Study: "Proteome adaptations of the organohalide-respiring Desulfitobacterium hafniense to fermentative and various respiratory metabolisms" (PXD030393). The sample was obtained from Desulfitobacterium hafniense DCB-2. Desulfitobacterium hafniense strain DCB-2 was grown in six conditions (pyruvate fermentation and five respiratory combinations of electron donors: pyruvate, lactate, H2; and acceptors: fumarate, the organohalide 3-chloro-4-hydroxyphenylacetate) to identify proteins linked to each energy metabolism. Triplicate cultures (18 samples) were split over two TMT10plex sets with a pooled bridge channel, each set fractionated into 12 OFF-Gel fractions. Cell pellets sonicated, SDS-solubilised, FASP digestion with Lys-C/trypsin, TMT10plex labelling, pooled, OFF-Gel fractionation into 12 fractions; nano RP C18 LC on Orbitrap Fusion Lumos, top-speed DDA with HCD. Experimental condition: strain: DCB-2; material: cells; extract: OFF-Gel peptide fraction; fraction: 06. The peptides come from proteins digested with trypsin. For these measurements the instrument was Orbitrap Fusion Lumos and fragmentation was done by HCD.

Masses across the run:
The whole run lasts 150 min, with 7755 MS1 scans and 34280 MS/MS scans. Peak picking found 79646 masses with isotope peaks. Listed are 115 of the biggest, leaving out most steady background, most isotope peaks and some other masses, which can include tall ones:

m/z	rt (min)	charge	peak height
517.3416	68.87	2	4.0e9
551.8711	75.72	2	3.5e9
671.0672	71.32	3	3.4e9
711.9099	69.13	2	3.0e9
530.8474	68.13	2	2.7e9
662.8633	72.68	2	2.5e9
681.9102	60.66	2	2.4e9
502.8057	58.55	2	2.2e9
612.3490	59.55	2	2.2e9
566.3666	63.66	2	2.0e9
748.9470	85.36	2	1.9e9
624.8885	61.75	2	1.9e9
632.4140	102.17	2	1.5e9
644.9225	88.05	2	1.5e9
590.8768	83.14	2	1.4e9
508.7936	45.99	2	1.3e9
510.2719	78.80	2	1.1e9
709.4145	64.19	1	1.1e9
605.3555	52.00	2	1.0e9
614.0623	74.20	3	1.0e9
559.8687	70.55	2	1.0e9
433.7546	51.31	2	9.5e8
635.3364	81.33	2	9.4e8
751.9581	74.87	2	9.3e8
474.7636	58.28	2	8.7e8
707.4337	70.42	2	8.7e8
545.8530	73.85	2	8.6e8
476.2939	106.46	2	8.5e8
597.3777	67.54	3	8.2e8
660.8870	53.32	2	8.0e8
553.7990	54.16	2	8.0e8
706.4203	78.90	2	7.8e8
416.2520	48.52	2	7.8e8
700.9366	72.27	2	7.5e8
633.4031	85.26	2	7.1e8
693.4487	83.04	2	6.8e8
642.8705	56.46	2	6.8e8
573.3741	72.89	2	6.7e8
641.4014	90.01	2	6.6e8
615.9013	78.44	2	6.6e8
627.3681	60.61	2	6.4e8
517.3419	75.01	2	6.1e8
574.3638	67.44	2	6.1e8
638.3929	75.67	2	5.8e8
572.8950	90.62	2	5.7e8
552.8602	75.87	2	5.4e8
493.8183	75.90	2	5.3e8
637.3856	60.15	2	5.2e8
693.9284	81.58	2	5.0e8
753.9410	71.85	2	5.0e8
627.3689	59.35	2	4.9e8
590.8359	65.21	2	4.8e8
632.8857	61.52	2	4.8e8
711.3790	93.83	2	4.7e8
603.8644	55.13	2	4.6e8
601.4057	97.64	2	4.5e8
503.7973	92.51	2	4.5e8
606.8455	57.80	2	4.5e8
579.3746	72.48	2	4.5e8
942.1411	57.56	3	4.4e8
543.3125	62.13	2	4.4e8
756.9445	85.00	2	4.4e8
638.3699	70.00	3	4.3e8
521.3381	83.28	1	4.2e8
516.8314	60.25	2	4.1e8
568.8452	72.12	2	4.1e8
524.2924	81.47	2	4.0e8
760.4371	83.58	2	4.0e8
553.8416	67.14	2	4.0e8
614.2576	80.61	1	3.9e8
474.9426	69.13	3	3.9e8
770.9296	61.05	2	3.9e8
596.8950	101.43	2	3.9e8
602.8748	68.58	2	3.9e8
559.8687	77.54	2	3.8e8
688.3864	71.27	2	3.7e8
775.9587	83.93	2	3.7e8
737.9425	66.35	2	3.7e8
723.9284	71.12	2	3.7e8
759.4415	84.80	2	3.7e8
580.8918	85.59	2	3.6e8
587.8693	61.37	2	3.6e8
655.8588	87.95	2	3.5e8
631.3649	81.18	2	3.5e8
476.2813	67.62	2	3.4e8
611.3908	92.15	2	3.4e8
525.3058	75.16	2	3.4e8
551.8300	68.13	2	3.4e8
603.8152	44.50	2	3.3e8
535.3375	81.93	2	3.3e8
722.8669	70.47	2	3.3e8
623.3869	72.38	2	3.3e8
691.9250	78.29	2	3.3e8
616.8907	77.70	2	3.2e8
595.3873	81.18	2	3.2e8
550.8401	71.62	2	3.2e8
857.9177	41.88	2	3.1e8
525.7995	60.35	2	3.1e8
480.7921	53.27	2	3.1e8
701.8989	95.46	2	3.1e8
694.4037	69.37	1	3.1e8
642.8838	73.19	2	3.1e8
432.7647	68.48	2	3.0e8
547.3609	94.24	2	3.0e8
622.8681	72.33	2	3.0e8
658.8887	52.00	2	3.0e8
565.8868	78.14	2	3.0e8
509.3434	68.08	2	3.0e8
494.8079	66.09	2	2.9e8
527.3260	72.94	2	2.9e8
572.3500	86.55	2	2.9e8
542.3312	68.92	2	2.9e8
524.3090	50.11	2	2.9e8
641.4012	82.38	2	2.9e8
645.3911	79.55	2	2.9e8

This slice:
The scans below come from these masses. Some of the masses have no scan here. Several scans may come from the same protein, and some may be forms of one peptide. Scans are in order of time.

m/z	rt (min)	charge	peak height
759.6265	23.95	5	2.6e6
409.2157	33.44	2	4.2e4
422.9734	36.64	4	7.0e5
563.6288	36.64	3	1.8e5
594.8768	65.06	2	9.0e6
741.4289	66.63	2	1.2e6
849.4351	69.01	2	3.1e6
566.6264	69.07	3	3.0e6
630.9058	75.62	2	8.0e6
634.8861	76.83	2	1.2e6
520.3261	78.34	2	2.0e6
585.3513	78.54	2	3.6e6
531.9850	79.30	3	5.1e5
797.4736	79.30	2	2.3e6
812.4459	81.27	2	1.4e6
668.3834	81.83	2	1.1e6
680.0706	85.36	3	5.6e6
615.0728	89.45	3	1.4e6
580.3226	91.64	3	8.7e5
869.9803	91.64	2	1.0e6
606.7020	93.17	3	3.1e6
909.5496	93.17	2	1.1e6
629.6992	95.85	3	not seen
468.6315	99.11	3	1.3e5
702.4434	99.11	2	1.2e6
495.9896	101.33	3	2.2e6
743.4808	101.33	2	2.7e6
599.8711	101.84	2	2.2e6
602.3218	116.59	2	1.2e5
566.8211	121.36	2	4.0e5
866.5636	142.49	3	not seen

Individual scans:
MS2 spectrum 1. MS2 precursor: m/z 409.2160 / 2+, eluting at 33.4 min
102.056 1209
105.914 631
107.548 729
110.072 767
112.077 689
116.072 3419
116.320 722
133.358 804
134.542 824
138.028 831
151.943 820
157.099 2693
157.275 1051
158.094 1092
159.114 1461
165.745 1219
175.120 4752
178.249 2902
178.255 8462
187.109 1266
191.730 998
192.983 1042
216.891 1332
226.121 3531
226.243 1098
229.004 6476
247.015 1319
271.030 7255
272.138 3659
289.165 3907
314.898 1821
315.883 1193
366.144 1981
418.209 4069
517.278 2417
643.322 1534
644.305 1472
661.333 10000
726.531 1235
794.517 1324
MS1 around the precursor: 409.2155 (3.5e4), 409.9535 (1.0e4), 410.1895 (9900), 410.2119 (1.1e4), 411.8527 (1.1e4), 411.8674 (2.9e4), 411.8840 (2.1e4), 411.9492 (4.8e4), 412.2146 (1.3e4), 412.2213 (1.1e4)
Peptide matches: no confident match

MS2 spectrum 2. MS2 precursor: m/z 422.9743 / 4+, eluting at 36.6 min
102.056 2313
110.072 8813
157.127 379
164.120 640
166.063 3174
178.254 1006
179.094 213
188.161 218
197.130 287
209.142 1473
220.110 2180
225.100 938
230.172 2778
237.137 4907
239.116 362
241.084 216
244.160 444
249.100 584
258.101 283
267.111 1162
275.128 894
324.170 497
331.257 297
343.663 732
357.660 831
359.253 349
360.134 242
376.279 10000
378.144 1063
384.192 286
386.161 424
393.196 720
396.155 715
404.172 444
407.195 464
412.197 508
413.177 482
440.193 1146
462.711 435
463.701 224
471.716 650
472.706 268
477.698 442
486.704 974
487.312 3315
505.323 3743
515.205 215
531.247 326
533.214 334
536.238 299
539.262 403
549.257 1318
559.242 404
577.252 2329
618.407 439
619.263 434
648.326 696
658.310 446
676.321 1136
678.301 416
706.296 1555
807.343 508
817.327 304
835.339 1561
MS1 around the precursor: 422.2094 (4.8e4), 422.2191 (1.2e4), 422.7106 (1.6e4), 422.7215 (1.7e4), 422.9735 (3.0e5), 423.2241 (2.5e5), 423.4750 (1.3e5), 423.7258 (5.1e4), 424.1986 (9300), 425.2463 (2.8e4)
Peptide matches: {"VHSSQHHEELEK[TMT6plex]": "99%"}
Fragment assignments: y1+ 376.279, y2+ 505.323, y3+ 618.407, b2+ 237.137, b3+ 324.170, b5+ 539.262, b6+ 676.321, b7++ 407.195, b8++ 471.716, b9++ 536.238, y1-NH3+ 359.253, y2-H2O+ 487.312, y2-H2O++ 244.160, b4-H2O+ 393.196, b6-H2O+ 658.310, b8-H2O++ 462.711, a2+ 209.142, a6+ 648.326, internal-HS 225.100, internal-HE-CO 239.116, internal-HE-H2O 249.100, internal-HE 267.111, internal-HH 275.128, internal-HEE-H2O 378.144, internal-HHE-H2O 386.161, internal-HEE 396.155, internal-HHE 404.172, internal-HSSQ 440.193, internal-HHEE 533.214, imm. E 102.056, imm. H 110.072, cleaved tag 230.172

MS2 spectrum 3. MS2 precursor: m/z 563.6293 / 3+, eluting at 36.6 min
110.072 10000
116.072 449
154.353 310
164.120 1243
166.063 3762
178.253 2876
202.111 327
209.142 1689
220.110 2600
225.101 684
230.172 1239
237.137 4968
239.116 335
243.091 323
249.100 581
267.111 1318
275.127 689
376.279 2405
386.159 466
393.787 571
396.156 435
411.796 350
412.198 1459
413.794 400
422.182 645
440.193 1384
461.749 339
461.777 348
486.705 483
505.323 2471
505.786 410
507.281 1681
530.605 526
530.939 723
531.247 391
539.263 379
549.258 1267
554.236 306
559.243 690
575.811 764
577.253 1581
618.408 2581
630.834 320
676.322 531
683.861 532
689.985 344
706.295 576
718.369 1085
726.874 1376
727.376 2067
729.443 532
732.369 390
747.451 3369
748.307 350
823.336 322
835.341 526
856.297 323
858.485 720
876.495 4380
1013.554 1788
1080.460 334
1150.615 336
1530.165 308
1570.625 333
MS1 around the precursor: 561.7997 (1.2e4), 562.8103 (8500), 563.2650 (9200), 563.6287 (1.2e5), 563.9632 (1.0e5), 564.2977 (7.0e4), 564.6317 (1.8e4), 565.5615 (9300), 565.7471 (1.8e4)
Same neutral mass as scan 2, at another charge and at about the same time. Recurring here: that scan's b2+, b5+, b6+, y1+, y2+ and y3+.
Peptide matches: {"VHSSQHHEELEK[TMT6plex]": "99%"}
Fragment assignments: y1+ 376.279, y2+ 505.323, y3+ 618.408, y4+ 747.451, y5+ 876.495, y6+ 1013.554, y6++ 507.281, y7+ 1150.615, y7++ 575.811, y10++ 726.874, y11+++ 530.605, b2+ 237.137, b5+ 539.263, b6+ 676.322, y4-H2O+ 729.443, y5-H2O+ 858.485, y8-H2O++ 630.834, a2+ 209.142, internal-HS 225.101, internal-HE-CO 239.116, internal-HE-H2O 249.100, internal-HE 267.111, internal-HH 275.127, internal-HEE 396.156, internal-HSSQ 440.193, imm. H 110.072, cleaved tag 230.172, y11+++ isotope 530.939, y10++ isotope 727.376

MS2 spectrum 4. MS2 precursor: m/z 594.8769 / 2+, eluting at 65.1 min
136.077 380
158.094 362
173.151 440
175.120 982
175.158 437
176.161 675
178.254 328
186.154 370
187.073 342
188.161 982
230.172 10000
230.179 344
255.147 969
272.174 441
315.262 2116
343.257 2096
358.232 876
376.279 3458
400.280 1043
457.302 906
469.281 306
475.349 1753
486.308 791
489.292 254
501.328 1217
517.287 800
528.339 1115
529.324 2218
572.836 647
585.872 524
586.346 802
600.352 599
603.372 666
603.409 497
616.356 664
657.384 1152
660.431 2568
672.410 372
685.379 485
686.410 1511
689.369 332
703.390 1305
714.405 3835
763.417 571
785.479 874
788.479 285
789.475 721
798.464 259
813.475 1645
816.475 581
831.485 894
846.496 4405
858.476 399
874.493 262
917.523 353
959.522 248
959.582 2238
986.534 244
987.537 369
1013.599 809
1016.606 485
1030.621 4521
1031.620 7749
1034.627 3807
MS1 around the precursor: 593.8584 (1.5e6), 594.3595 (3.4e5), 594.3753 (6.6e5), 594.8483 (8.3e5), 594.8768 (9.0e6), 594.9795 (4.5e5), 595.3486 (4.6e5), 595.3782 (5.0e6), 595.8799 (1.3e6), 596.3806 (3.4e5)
Peptide matches: {"[TMT6plex]-LGEGQVK[TMT6plex]": "99%"}
Fragment assignments: y1+ 376.279, y2+ 475.349, y3+ 603.409, y4+ 660.431, y5+ 789.475, y6+ 846.496, b1+ 343.257, b2+ 400.280, b3+ 529.324, b4+ 586.346, b5+ 714.405, b6+ 813.475, a1+ 315.262, a3+ 501.328, a5+ 686.410, a6+ 785.479, precursor-H2O++ 585.872, cleaved tag 230.172

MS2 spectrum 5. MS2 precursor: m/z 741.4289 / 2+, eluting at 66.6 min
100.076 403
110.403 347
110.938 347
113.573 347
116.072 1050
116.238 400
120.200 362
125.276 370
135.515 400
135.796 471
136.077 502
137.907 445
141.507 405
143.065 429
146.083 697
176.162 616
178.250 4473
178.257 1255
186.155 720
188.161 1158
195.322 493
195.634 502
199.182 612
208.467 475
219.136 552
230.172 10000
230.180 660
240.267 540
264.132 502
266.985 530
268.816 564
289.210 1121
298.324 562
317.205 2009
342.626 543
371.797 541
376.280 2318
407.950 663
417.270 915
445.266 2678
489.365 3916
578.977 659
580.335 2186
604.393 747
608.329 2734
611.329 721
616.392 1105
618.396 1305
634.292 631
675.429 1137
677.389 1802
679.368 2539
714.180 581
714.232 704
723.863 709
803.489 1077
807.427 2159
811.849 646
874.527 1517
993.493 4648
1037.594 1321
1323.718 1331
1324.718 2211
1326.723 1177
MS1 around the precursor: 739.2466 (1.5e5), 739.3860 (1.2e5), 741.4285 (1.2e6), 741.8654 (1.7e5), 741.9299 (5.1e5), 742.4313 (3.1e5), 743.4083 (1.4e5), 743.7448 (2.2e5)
Peptide matches: {"[TMT6plex]-SQYAQADLK[TMT6plex]": "99%"}
Fragment assignments: y1+ 376.280, y2+ 489.365, y3+ 604.393, y4+ 675.429, y5+ 803.489, y6+ 874.527, y7+ 1037.594, b1+ 317.205, b2+ 445.266, b3+ 608.329, b4+ 679.368, b5+ 807.427, b7+ 993.493, a1+ 289.210, a2+ 417.270, a3+ 580.335, imm. Y 136.077, cleaved tag 230.172

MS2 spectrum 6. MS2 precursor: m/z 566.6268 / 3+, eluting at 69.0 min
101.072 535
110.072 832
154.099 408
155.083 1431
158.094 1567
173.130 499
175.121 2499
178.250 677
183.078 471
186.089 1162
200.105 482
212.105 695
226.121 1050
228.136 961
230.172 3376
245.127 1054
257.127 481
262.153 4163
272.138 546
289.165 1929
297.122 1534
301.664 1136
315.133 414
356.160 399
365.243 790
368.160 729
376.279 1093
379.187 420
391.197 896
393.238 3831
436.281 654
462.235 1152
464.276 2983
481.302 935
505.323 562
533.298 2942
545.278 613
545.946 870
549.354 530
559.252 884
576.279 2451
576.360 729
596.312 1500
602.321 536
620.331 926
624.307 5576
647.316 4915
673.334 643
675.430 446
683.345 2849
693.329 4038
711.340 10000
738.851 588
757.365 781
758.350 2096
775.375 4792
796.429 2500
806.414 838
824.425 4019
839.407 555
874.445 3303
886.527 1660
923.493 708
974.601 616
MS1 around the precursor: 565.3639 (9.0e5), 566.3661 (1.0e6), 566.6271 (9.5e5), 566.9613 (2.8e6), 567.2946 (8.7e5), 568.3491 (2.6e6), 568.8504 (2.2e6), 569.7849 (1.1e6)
Peptide matches: {"[TMT6plex]-YAC[Carbamidomethyl]SIVQANAESR": "99%"}
Fragment assignments: y1+ 175.121, y2+ 262.153, y3+ 391.197, y4+ 462.235, y5+ 576.279, y6+ 647.316, y7+ 775.375, y8+ 874.445, b1+ 393.238, b2+ 464.276, b3+ 624.307, b4+ 711.340, b5+ 824.425, b6+ 923.493, y1-NH3+ 158.094, y2-NH3+ 245.127, y5-NH3+ 559.252, y7-H2O+ 757.365, y7-NH3+ 758.350, y7-H2O++ 379.187, b4-H2O+ 693.329, b5-H2O+ 806.414, a1+ 365.243, a2+ 436.281, a3+ 596.312, a4+ 683.345, a5+ 796.429, internal-AN 186.089, internal-QA 200.105, internal-VQ 228.136, internal-ANA 257.127, internal-NAE-H2O 297.122, internal-NAE 315.133, imm. Q 101.072, cleaved tag 230.172

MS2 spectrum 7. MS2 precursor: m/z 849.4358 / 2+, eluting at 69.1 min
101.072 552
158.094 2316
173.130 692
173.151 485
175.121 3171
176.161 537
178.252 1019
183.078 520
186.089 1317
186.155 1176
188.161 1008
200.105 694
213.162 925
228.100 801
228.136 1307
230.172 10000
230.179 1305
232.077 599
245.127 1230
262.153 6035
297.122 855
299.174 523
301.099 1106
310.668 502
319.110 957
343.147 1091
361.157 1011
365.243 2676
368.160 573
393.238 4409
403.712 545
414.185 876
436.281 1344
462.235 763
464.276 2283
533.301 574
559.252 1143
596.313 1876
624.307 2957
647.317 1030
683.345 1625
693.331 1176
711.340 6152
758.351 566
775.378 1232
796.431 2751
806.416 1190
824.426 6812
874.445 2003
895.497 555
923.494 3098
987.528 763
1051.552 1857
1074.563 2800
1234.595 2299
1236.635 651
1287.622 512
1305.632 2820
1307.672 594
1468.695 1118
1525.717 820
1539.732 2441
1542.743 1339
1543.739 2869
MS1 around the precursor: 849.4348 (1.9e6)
The same neutral mass as scan 6, at another charge and at about the same time. Shared peaks include scan 6's b5+, b6+, y1+, y2+, y4+, y6+, y7+ and y8+.
Peptide matches: {"[TMT6plex]-YAC[Carbamidomethyl]SIVQANAESR": "99%"}
Fragment assignments: y1+ 175.121, y2+ 262.153, y4+ 462.235, y6+ 647.317, y7+ 775.378, y8+ 874.445, y9+ 987.528, y10+ 1074.563, y11+ 1234.595, y12+ 1305.632, b1+ 393.238, b2+ 464.276, b3+ 624.307, b4+ 711.340, b5+ 824.426, b6+ 923.494, b7+ 1051.552, b9+ 1236.635, b10+ 1307.672, y1-NH3+ 158.094, y2-NH3+ 245.127, y5-NH3+ 559.252, y7-NH3+ 758.351, y12-H2O+ 1287.622, b4-H2O+ 693.331, b5-H2O+ 806.416, a1+ 365.243, a2+ 436.281, a3+ 596.313, a4+ 683.345, a5+ 796.431, a6+ 895.497, internal-AN 186.089, internal-QA 200.105, internal-IV 213.162, internal-VQ 228.136, internal-AC[Carbamidomethyl] 232.077, internal-VQA 299.174, internal-AC[Carbamidomethyl]S-H2O 301.099, internal-AC[Carbamidomethyl]S 319.110, internal-C[Carbamidomethyl]SI-H2O 343.147, internal-C[Carbamidomethyl]SI 361.157, imm. Q 101.072, cleaved tag 230.172

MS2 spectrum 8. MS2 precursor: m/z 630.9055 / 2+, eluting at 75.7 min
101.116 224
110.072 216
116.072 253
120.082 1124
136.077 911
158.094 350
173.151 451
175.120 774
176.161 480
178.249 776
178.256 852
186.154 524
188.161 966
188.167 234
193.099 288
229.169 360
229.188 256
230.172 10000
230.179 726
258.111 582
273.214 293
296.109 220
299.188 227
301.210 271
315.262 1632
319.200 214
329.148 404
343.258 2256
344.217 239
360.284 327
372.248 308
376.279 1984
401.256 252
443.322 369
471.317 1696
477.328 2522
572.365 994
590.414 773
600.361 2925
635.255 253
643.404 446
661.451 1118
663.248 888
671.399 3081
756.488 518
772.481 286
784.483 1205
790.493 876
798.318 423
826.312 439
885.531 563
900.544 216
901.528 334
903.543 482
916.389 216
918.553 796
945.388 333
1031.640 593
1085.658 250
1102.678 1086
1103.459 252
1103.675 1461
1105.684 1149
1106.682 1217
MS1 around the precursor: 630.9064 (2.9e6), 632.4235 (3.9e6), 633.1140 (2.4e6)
Peptide matches: {"[TMT6plex]-LQEAITK[TMT6plex]": "99%"}
Fragment assignments: y1+ 376.279, y2+ 477.328, y3+ 590.414, y4+ 661.451, y5+ 790.493, y6+ 918.553, b1+ 343.258, b2+ 471.317, b3+ 600.361, b4+ 671.399, b5+ 784.483, b6+ 885.531, y5-H2O+ 772.481, y6-H2O+ 900.544, y6-NH3+ 901.528, a1+ 315.262, a2+ 443.322, a3+ 572.365, a4+ 643.404, a5+ 756.488, internal-QE 258.111, internal-QEA 329.148, cleaved tag 230.172

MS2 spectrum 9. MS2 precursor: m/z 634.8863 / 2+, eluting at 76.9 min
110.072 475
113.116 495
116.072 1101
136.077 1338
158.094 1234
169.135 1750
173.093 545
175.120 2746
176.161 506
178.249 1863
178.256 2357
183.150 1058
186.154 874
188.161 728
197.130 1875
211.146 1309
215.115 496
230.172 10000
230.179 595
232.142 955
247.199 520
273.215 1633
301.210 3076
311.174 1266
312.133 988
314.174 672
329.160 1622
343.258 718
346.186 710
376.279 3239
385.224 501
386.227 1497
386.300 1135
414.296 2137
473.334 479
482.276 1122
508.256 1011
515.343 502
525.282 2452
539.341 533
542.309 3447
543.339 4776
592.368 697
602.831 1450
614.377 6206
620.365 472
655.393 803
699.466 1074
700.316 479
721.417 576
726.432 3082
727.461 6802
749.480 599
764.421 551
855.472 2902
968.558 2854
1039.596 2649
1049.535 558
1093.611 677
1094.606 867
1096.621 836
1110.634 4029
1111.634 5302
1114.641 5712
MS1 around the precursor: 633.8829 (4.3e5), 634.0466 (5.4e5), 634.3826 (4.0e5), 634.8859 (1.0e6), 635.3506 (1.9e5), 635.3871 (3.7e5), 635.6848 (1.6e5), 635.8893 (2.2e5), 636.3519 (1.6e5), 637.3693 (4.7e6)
Peptide matches: {"[TMT6plex]-AIEALPVNGR": "99%"}
Fragment assignments: y1+ 175.120, y2+ 232.142, y3+ 346.186, y5+ 542.309, y6+ 655.393, y7+ 726.432, y8+ 855.472, y9+ 968.558, b1+ 301.210, b2+ 414.296, b3+ 543.339, b4+ 614.377, b5+ 727.461, y1-NH3+ 158.094, y2-NH3+ 215.115, y3-NH3+ 329.160, y5-NH3+ 525.282, a1+ 273.215, a2+ 386.300, a3+ 515.343, a5+ 699.466, internal-PV-CO 169.135, internal-LP-CO 183.150, internal-PV 197.130, internal-LP 211.146, internal-PVN 311.174, internal-IEA 314.174, cleaved tag 230.172

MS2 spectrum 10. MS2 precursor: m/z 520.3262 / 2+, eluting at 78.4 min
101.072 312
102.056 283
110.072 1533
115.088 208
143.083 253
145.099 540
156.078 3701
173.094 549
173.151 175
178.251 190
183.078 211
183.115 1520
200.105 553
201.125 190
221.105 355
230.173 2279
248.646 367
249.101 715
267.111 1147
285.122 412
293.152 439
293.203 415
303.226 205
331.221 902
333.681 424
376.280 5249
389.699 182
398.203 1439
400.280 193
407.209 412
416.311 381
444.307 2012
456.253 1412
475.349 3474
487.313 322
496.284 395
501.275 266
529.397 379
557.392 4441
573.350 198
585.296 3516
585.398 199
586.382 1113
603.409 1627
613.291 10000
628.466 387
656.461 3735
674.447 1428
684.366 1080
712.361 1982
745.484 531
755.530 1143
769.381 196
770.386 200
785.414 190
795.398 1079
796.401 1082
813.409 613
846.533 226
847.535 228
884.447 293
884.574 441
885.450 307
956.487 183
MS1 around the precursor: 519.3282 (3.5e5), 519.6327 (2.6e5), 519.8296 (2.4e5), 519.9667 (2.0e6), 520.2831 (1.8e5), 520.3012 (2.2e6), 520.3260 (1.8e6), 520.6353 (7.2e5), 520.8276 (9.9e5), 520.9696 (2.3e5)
Peptide matches: {"[TMT6plex]-TILVVEH": "65%", "[TMT6plex]-TLLVVEH": "30%"}
Fragment assignments, taking the likeliest candidate: y1+ 156.078, y2+ 285.122, b1+ 331.221, b2+ 444.307, b3+ 557.392, b4+ 656.461, b5+ 755.530, b6+ 884.574, y2-H2O+ 267.111, a1+ 303.226, a2+ 416.311, a3+ 529.397, a4+ 628.466, imm. E 102.056, imm. H 110.072, cleaved tag 230.173

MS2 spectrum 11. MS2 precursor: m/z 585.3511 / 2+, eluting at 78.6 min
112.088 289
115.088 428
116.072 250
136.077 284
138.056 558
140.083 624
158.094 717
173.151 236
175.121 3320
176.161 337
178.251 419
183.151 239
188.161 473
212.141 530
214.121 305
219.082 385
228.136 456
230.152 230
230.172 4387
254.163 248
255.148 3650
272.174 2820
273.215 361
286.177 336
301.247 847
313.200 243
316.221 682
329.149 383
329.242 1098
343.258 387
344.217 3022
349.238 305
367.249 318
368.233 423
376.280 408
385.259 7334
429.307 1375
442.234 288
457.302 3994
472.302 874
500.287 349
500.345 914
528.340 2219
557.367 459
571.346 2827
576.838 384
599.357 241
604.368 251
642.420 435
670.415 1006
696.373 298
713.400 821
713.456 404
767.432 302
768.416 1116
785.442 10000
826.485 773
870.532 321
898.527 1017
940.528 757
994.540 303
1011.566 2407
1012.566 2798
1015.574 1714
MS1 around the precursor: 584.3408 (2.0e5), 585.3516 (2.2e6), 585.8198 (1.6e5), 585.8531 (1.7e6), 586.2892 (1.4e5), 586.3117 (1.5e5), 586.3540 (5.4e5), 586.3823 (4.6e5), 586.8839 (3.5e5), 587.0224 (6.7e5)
Peptide matches: {"[TMT6plex]-NINVDIPR": "99%"}
Fragment assignments: y1+ 175.121, y2+ 272.174, y3+ 385.259, y4+ 500.287, y5+ 599.357, y6+ 713.400, y7+ 826.485, b1+ 344.217, b2+ 457.302, b3+ 571.346, b4+ 670.415, b5+ 785.442, b6+ 898.527, y1-NH3+ 158.094, y2-H2O+ 254.163, y2-NH3+ 255.148, y3-H2O+ 367.249, y3-NH3+ 368.233, y6-NH3+ 696.373, b5-H2O+ 767.432, b5-NH3+ 768.416, a1+ 316.221, a2+ 429.307, a4+ 642.420, a6+ 870.532, precursor-NH3++ 576.838, internal-NV 214.121, internal-IN 228.136, internal-NVD 329.149, internal-INVD 442.234, imm. R-NH3 112.088, cleaved tag 230.172

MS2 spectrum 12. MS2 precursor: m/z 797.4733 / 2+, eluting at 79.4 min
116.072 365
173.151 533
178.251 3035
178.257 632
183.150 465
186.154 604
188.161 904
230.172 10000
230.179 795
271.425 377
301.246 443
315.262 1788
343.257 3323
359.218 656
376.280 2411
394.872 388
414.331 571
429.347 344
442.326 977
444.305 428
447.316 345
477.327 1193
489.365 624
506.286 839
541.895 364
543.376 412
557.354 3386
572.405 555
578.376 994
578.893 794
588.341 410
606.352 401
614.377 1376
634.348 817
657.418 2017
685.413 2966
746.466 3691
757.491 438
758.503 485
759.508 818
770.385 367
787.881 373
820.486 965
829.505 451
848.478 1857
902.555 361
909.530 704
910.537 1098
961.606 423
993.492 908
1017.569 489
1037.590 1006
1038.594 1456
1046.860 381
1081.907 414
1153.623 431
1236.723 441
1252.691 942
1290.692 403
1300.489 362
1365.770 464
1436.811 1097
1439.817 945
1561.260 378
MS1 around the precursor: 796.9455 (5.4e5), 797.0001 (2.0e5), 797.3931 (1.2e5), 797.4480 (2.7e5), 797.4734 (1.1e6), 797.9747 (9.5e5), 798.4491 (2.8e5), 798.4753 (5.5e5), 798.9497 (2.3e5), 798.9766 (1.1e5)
Peptide matches: {"[TMT6plex]-LVDGAYPATTK[TMT6plex]": "99%"}
Fragment assignments: y1+ 376.280, y2+ 477.327, y3+ 578.376, y5+ 746.466, y6+ 909.530, y8+ 1037.590, b1+ 343.257, b2+ 442.326, b3+ 557.354, b4+ 614.377, b5+ 685.413, b6+ 848.478, a1+ 315.262, a2+ 414.331, a5+ 657.418, a6+ 820.486, cleaved tag 230.172

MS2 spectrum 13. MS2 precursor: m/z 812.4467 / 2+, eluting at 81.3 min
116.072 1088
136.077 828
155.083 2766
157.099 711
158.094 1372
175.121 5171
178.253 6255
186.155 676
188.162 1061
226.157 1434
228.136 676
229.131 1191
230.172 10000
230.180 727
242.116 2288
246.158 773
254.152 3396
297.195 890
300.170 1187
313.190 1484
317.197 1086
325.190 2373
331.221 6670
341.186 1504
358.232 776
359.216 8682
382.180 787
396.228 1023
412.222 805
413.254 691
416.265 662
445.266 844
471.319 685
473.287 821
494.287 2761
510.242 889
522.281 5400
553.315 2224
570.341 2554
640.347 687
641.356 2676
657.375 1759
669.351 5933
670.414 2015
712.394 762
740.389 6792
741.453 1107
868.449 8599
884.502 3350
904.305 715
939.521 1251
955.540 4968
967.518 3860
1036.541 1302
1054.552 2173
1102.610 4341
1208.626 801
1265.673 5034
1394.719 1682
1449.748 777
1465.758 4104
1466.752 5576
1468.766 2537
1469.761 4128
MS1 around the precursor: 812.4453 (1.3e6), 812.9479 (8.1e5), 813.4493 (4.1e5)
Peptide matches: {"[TMT6plex]-EYFAAGVSPGVAAR": "99%"}
Fragment assignments: y1+ 175.121, y2+ 246.158, y3+ 317.197, y4+ 416.265, y5+ 473.287, y6+ 570.341, y7+ 657.375, y10+ 884.502, y11+ 955.540, y12+ 1102.610, y13+ 1265.673, b1+ 359.216, b2+ 522.281, b3+ 669.351, b4+ 740.389, b6+ 868.449, b7+ 967.518, b8+ 1054.552, b10+ 1208.626, y1-NH3+ 158.094, y2-NH3+ 229.131, y3-NH3+ 300.170, y6-NH3+ 553.315, y7-NH3+ 640.347, b8-H2O+ 1036.541, a1+ 331.221, a2+ 494.287, a3+ 641.356, a4+ 712.394, a7+ 939.521, internal-PG 155.083, internal-GV 157.099, internal-AGV 228.136, internal-SPG 242.116, internal-PGV 254.152, internal-PGVA 325.190, internal-GVSP 341.186, internal-YFA 382.180, internal-PGVAA 396.228, imm. Y 136.077, cleaved tag 230.172

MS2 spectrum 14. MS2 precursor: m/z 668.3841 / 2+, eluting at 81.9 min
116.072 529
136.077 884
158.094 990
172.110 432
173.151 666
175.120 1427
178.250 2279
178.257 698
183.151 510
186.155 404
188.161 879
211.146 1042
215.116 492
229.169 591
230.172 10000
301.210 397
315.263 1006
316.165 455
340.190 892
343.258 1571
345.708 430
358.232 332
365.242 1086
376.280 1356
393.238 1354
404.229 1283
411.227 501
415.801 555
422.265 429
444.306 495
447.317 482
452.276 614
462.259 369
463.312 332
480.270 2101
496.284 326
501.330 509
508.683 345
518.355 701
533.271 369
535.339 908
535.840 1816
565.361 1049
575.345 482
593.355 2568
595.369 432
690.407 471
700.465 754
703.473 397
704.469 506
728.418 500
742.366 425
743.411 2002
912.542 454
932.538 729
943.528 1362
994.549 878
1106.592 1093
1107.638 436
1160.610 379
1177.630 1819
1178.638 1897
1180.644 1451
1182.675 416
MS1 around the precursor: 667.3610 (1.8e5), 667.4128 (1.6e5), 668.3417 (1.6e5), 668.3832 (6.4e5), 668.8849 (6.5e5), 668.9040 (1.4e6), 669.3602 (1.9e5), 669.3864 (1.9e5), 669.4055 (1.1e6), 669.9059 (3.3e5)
Peptide matches: {"[TMT6plex]-YSIPLEATGR": "99%"}
Fragment assignments: y1+ 175.120, y4+ 404.229, y5+ 533.271, y7+ 743.411, y9+ 943.528, b1+ 393.238, b2+ 480.270, b3+ 593.355, b4+ 690.407, b6+ 932.538, y1-NH3+ 158.094, y2-NH3+ 215.116, y3-NH3+ 316.165, b2-H2O+ 462.259, b3-H2O+ 575.345, a1+ 365.242, a2+ 452.276, a3+ 565.361, internal-PLE 340.190, internal-PLEA 411.227, imm. Y 136.077, cleaved tag 230.172

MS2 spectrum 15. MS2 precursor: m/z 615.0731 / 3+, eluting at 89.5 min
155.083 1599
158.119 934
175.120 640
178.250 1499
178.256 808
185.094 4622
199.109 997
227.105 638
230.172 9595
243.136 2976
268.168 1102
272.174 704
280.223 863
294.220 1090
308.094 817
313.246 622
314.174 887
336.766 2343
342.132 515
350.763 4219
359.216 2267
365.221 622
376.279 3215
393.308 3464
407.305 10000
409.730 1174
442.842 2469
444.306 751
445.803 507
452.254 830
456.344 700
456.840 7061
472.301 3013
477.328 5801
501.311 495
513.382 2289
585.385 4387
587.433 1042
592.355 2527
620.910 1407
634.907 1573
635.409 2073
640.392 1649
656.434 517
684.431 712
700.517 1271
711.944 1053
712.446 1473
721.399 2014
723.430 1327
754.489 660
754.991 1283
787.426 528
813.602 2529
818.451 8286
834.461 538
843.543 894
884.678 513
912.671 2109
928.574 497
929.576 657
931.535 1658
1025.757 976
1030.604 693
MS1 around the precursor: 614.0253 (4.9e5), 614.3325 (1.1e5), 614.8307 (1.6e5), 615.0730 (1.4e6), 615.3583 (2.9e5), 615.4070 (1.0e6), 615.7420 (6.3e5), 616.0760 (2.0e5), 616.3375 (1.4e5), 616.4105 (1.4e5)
Peptide matches: {"[TMT6plex]-K[TMT6plex]LLVLPEDTK[TMT6plex]": "99%"}
Fragment assignments: y1+ 376.279, y2+ 477.328, y3+ 592.355, y4+ 721.399, y5+ 818.451, y5++ 409.730, y6+ 931.535, y7+ 1030.604, b1+ 587.433, b1++ 294.220, b2+ 700.517, b2++ 350.763, b3+ 813.602, b3++ 407.305, b4+ 912.671, b4++ 456.840, b5+ 1025.757, b5++ 513.382, a4+ 884.678, internal-PE-CO 199.109, internal-PE 227.105, internal-PED 342.132, cleaved tag 230.172

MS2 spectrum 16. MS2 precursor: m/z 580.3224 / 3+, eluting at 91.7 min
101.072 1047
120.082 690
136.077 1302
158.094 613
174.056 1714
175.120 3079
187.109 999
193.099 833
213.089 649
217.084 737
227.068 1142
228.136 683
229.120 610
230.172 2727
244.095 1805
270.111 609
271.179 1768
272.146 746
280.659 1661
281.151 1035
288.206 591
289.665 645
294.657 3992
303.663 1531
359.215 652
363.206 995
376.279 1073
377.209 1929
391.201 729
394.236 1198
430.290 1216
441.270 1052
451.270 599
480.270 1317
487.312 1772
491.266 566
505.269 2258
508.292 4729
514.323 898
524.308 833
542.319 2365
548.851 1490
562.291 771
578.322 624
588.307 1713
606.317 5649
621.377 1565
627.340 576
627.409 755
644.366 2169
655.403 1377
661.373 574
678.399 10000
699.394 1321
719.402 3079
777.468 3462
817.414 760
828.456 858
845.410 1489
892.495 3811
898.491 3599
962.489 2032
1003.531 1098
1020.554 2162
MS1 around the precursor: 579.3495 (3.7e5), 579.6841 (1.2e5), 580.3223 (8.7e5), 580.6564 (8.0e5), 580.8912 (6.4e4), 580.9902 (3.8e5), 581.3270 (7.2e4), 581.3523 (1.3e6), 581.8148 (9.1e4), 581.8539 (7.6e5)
Peptide matches: {"[TMT6plex]-M[Oxidation]QTLQDVGLGYIR": "99%"}
Fragment assignments: y1+ 175.120, y2+ 288.206, y3+ 451.270, y4+ 508.292, y5+ 621.377, y6+ 678.399, y7+ 777.468, y8+ 892.495, y9+ 1020.554, b1+ 377.209, b2+ 505.269, b3+ 606.317, b4+ 719.402, b6+ 962.489, y1-NH3+ 158.094, y2-NH3+ 271.179, y4-NH3+ 491.266, y6-NH3+ 661.373, y9-NH3+ 1003.531, b2-CH4SO+ 441.270, b3-CH4SO+ 542.319, b3-H2O+ 588.307, b4-CH4SO+ 655.403, b6-CH4SO+ 898.491, a3+ 578.322, internal-GLG 228.136, internal-QD 244.095, internal-GLGY 391.201, imm. Q 101.072, imm. Y 136.077, cleaved tag 230.172

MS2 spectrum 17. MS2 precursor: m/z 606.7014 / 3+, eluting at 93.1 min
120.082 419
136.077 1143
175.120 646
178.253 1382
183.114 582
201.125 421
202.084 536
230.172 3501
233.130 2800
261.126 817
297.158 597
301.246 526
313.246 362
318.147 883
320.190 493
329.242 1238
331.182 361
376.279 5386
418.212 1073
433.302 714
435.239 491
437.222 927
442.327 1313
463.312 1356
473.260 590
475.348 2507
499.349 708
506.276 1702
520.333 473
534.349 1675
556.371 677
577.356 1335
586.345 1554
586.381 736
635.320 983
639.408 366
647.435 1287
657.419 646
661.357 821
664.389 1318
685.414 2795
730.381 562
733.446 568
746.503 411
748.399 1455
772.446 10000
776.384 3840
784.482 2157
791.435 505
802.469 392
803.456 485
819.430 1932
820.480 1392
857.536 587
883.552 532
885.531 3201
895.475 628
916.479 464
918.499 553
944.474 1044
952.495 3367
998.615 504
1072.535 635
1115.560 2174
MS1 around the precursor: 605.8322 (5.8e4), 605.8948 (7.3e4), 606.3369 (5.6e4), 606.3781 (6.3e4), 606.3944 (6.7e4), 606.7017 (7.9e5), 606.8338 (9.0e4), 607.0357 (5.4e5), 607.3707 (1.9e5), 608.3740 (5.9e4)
Peptide matches: {"[TMT6plex]-DQLVVVTGLSGSGK[TMT6plex]": "99%"}
Fragment assignments: y1+ 376.279, y2+ 433.302, y3+ 520.333, y4+ 577.356, y5+ 664.389, b2+ 473.260, b3+ 586.345, b4+ 685.414, b5+ 784.482, b6+ 883.552, a4+ 657.419, internal-GSG 202.084, cleaved tag 230.172

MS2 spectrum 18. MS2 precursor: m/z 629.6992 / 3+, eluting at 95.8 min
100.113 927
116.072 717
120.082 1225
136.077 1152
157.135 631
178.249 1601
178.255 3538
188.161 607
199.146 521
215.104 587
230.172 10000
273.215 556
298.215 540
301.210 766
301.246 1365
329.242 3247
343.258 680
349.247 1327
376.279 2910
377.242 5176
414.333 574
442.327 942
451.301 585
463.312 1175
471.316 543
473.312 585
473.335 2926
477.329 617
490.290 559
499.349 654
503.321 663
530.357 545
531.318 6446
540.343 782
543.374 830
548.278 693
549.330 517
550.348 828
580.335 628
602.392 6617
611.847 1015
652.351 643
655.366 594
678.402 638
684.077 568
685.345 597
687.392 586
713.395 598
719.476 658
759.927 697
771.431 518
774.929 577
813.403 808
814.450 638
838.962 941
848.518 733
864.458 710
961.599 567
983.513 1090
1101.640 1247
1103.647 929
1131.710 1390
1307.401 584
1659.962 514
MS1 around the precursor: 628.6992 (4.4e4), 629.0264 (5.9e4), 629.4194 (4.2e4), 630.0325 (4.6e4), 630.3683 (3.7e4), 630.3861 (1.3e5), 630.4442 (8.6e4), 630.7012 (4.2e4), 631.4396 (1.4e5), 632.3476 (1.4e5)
Peptide matches: {"[TMT6plex]-YYEQLGLLQSSK[TMT6plex]": "90%"}
Fragment assignments: y1+ 376.279, y2+ 463.312, y3+ 550.348, y4+ 678.402, y7+ 961.599, b3+ 685.345, b4+ 813.403, b6+ 983.513, imm. Y 136.077, cleaved tag 230.172

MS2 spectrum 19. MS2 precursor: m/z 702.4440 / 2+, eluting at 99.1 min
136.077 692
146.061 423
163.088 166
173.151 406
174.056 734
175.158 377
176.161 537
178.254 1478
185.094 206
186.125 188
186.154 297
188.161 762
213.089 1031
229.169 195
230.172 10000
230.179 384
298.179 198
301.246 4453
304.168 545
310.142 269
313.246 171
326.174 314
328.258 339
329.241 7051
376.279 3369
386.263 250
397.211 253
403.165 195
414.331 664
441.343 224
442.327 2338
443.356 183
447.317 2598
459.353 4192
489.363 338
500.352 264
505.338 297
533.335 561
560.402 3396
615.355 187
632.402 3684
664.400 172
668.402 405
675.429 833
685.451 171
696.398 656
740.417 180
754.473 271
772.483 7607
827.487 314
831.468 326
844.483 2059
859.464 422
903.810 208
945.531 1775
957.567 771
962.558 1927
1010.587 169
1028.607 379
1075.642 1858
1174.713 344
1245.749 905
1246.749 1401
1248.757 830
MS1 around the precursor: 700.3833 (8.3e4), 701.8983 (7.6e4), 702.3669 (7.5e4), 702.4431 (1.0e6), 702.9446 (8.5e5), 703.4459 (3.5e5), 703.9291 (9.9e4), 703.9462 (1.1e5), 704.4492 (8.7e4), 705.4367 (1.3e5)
Peptide matches: {"[TMT6plex]-VIW[Trp->Kynurenin]PDIAK[TMT6plex]": "90%"}
Fragment assignments: y1+ 376.279, y2+ 447.317, y3+ 560.402, y4+ 675.429, y5+ 772.483, y6+ 962.558, y7+ 1075.642, b1+ 329.241, b2+ 442.327, b3+ 632.402, b5+ 844.483, b6+ 957.567, b7+ 1028.607, y5-H2O+ 754.473, y6-NH3+ 945.531, b7-H2O+ 1010.587, a1+ 301.246, a2+ 414.331, internal-PD-CO 185.094, internal-PD 213.089, internal-IW[Trp->Kynurenin] 304.168, internal-PDI 326.174, internal-PDIA 397.211, internal-W[Trp->Kynurenin]PD 403.165, cleaved tag 230.172

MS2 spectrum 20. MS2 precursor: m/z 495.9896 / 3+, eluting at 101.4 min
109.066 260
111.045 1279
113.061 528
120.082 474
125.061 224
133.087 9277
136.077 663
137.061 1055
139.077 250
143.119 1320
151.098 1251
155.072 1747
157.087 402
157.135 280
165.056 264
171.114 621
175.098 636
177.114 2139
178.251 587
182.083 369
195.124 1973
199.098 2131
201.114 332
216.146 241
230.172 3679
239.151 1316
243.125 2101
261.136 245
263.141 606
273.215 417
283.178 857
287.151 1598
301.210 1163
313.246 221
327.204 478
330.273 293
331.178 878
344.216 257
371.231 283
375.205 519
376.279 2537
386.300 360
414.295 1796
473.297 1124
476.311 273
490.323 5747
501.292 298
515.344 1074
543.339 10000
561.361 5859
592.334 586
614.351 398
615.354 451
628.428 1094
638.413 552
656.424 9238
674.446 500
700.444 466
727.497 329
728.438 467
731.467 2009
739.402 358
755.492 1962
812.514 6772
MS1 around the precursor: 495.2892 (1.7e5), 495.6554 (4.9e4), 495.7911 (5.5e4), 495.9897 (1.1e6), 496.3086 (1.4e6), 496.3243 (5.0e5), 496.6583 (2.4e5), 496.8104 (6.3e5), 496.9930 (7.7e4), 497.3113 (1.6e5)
Peptide matches: {"[TMT6plex]-ALELVGLANK[TMT6plex]": "99%"}
Fragment assignments: y1+ 376.279, y2+ 490.323, y3+ 561.361, y4+ 674.446, y5+ 731.467, b1+ 301.210, b2+ 414.295, b3+ 543.339, b4+ 656.424, b5+ 755.492, b6+ 812.514, y2-NH3+ 473.297, b4-H2O+ 638.413, a1+ 273.215, a2+ 386.300, a3+ 515.344, a4+ 628.428, a5+ 727.497, internal-GL-CO 143.119, internal-GL 171.114, cleaved tag 230.172

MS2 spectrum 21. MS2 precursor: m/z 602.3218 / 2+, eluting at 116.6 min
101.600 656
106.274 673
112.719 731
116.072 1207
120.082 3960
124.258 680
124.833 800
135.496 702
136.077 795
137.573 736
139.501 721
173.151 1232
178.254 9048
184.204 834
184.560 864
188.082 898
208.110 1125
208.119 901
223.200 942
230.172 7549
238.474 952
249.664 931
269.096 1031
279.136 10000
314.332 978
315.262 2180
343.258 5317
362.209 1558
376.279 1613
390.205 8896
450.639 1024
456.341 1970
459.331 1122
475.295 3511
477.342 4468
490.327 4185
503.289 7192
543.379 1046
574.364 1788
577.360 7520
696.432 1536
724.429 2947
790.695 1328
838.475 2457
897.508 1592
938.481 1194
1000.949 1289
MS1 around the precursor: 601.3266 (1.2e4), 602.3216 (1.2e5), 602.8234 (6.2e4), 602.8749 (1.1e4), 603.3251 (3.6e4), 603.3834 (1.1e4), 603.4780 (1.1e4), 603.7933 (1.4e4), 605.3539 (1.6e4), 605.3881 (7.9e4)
Peptide matches: {"[TMT6plex]-LFSFNSPY": "98%"}
Fragment assignments: y2+ 279.136, b1+ 343.258, b2+ 490.327, b3+ 577.360, b4+ 724.429, b5+ 838.475, a1+ 315.262, a4+ 696.432, imm. F 120.082, imm. Y 136.077, cleaved tag 230.172

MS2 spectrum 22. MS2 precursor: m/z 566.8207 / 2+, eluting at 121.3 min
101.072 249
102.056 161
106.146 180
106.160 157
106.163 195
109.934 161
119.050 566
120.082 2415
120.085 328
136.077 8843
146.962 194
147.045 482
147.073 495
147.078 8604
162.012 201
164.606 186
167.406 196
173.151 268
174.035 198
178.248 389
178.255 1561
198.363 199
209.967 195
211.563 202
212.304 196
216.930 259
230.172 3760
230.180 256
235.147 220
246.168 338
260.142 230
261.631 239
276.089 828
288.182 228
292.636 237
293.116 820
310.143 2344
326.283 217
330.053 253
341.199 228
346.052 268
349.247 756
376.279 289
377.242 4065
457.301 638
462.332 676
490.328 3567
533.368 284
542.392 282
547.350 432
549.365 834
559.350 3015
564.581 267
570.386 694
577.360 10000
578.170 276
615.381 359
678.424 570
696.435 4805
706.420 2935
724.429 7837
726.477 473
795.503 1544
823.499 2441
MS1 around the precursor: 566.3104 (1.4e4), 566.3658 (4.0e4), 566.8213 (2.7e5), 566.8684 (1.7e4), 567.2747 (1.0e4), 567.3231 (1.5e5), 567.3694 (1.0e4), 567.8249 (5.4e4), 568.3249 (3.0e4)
Peptide matches: {"[TMT6plex]-FLSFVYQ": "98%"}
Fragment assignments: y1+ 147.078, y2+ 310.143, b1+ 377.242, b2+ 490.328, b3+ 577.360, b4+ 724.429, b5+ 823.499, y2-NH3+ 293.116, b3-H2O+ 559.350, b4-H2O+ 706.420, a1+ 349.247, a2+ 462.332, a3+ 549.365, a4+ 696.435, a5+ 795.503, imm. Q 101.072, imm. F 120.082, imm. Y 136.077, cleaved tag 230.172

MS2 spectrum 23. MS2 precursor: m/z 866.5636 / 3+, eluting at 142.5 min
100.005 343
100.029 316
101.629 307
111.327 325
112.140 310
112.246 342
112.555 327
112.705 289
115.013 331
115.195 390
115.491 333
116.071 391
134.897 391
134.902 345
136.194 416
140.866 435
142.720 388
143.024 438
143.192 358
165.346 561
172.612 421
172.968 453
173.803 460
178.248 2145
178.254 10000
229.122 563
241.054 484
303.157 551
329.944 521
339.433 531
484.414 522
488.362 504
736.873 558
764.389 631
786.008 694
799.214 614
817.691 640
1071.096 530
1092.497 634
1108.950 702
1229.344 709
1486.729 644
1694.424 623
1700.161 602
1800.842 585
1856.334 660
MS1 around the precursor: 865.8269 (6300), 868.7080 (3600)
Peptide matches: no confident match

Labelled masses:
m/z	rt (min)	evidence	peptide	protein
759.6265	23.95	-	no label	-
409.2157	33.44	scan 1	no label	-
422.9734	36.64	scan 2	VHSSQHHEELEK[TMT6plex]	t-SNARE coiled-coil homology domain-containing protein (B8FRE1)
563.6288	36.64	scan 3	VHSSQHHEELEK[TMT6plex]	t-SNARE coiled-coil homology domain-containing protein (B8FRE1)
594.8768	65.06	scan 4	[TMT6plex]-LGEGQVK[TMT6plex]	Uncharacterized protein (B8FTS3)
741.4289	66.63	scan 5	[TMT6plex]-SQYAQADLK[TMT6plex]	Uroporphyrinogen decarboxylase (URO-D) domain-containing protein (B8FQP8)
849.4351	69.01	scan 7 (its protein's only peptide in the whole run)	[TMT6plex]-YAC[Carbamidomethyl]SIVQANAESR	Uncharacterized protein (B8FPL5) (rests on one peptide)
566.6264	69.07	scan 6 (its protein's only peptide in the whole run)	[TMT6plex]-YAC[Carbamidomethyl]SIVQANAESR	Uncharacterized protein (B8FPL5) (rests on one peptide)
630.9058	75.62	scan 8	[TMT6plex]-LQEAITK[TMT6plex]	gatA
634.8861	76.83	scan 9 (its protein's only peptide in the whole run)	[TMT6plex]-AIEALPVNGR	Uncharacterized protein (B8FP39) (rests on one peptide)
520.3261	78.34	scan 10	[TMT6plex]-TILVVEH (I or L uncertain)	uvrA
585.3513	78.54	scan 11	[TMT6plex]-NINVDIPR	uvrA
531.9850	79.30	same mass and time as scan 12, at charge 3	[TMT6plex]-LVDGAYPATTK[TMT6plex]	ABC transporter permease (B8FU08)
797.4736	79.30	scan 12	[TMT6plex]-LVDGAYPATTK[TMT6plex]	ABC transporter permease (B8FU08)
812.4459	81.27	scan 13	[TMT6plex]-EYFAAGVSPGVAAR	gatA
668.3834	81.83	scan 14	[TMT6plex]-YSIPLEATGR	ABC transporter permease (B8FU08)
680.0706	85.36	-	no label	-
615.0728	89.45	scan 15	[TMT6plex]-K[TMT6plex]LLVLPEDTK[TMT6plex]	Beta-lactamase domain protein (B8FQT7)
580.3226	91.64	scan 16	[TMT6plex]-M[Oxidation]QTLQDVGLGYIR	uvrA
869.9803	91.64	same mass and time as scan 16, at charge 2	[TMT6plex]-M[Oxidation]QTLQDVGLGYIR	uvrA
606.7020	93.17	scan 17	[TMT6plex]-DQLVVVTGLSGSGK[TMT6plex]	uvrA
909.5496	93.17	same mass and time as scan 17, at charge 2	[TMT6plex]-DQLVVVTGLSGSGK[TMT6plex]	uvrA
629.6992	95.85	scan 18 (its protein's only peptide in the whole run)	[TMT6plex]-YYEQLGLLQSSK[TMT6plex]	Transcriptional regulator, MerR family (B8FZA0) (rests on one peptide)
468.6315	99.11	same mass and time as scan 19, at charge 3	[TMT6plex]-VIW[Trp->Kynurenin]PDIAK[TMT6plex]	Uroporphyrinogen decarboxylase (URO-D) domain-containing protein (B8FQP8)
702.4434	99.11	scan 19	[TMT6plex]-VIW[Trp->Kynurenin]PDIAK[TMT6plex]	Uroporphyrinogen decarboxylase (URO-D) domain-containing protein (B8FQP8)
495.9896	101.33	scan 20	[TMT6plex]-ALELVGLANK[TMT6plex]	ftsE
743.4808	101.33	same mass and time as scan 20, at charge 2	[TMT6plex]-ALELVGLANK[TMT6plex]	ftsE
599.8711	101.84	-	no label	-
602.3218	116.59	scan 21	[TMT6plex]-LFSFNSPY	uvrA
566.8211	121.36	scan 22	[TMT6plex]-FLSFVYQ	Flagellar protein FliL (B8FTR0)
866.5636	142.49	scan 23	no label	-

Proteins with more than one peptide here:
- Scans 5 and 19: 2 peptides of Uroporphyrinogen decarboxylase (URO-D) domain-containing protein (Dhaf_1897, B8FQP8). These scans cover residues 127-134 and 340-348 of its 368 residues.
- Scans 8 and 13: 2 peptides of Glutamyl-tRNA(Gln) amidotransferase subunit A (gatA, B8FXM3). These scans cover residues 269-289 of its 491 residues.
- Scans 10, 11, 16, 17 and 21: 5 peptides of UvrABC system protein A (uvrA, B8FYX7). These scans cover residues 18-39, 266-273, 540-546 and 809-821 of its 940 residues.
- Scans 12 and 14: 2 peptides of ABC transporter permease (Dhaf_0490, B8FU08). These scans cover residues 140-150 and 218-227 of its 443 residues.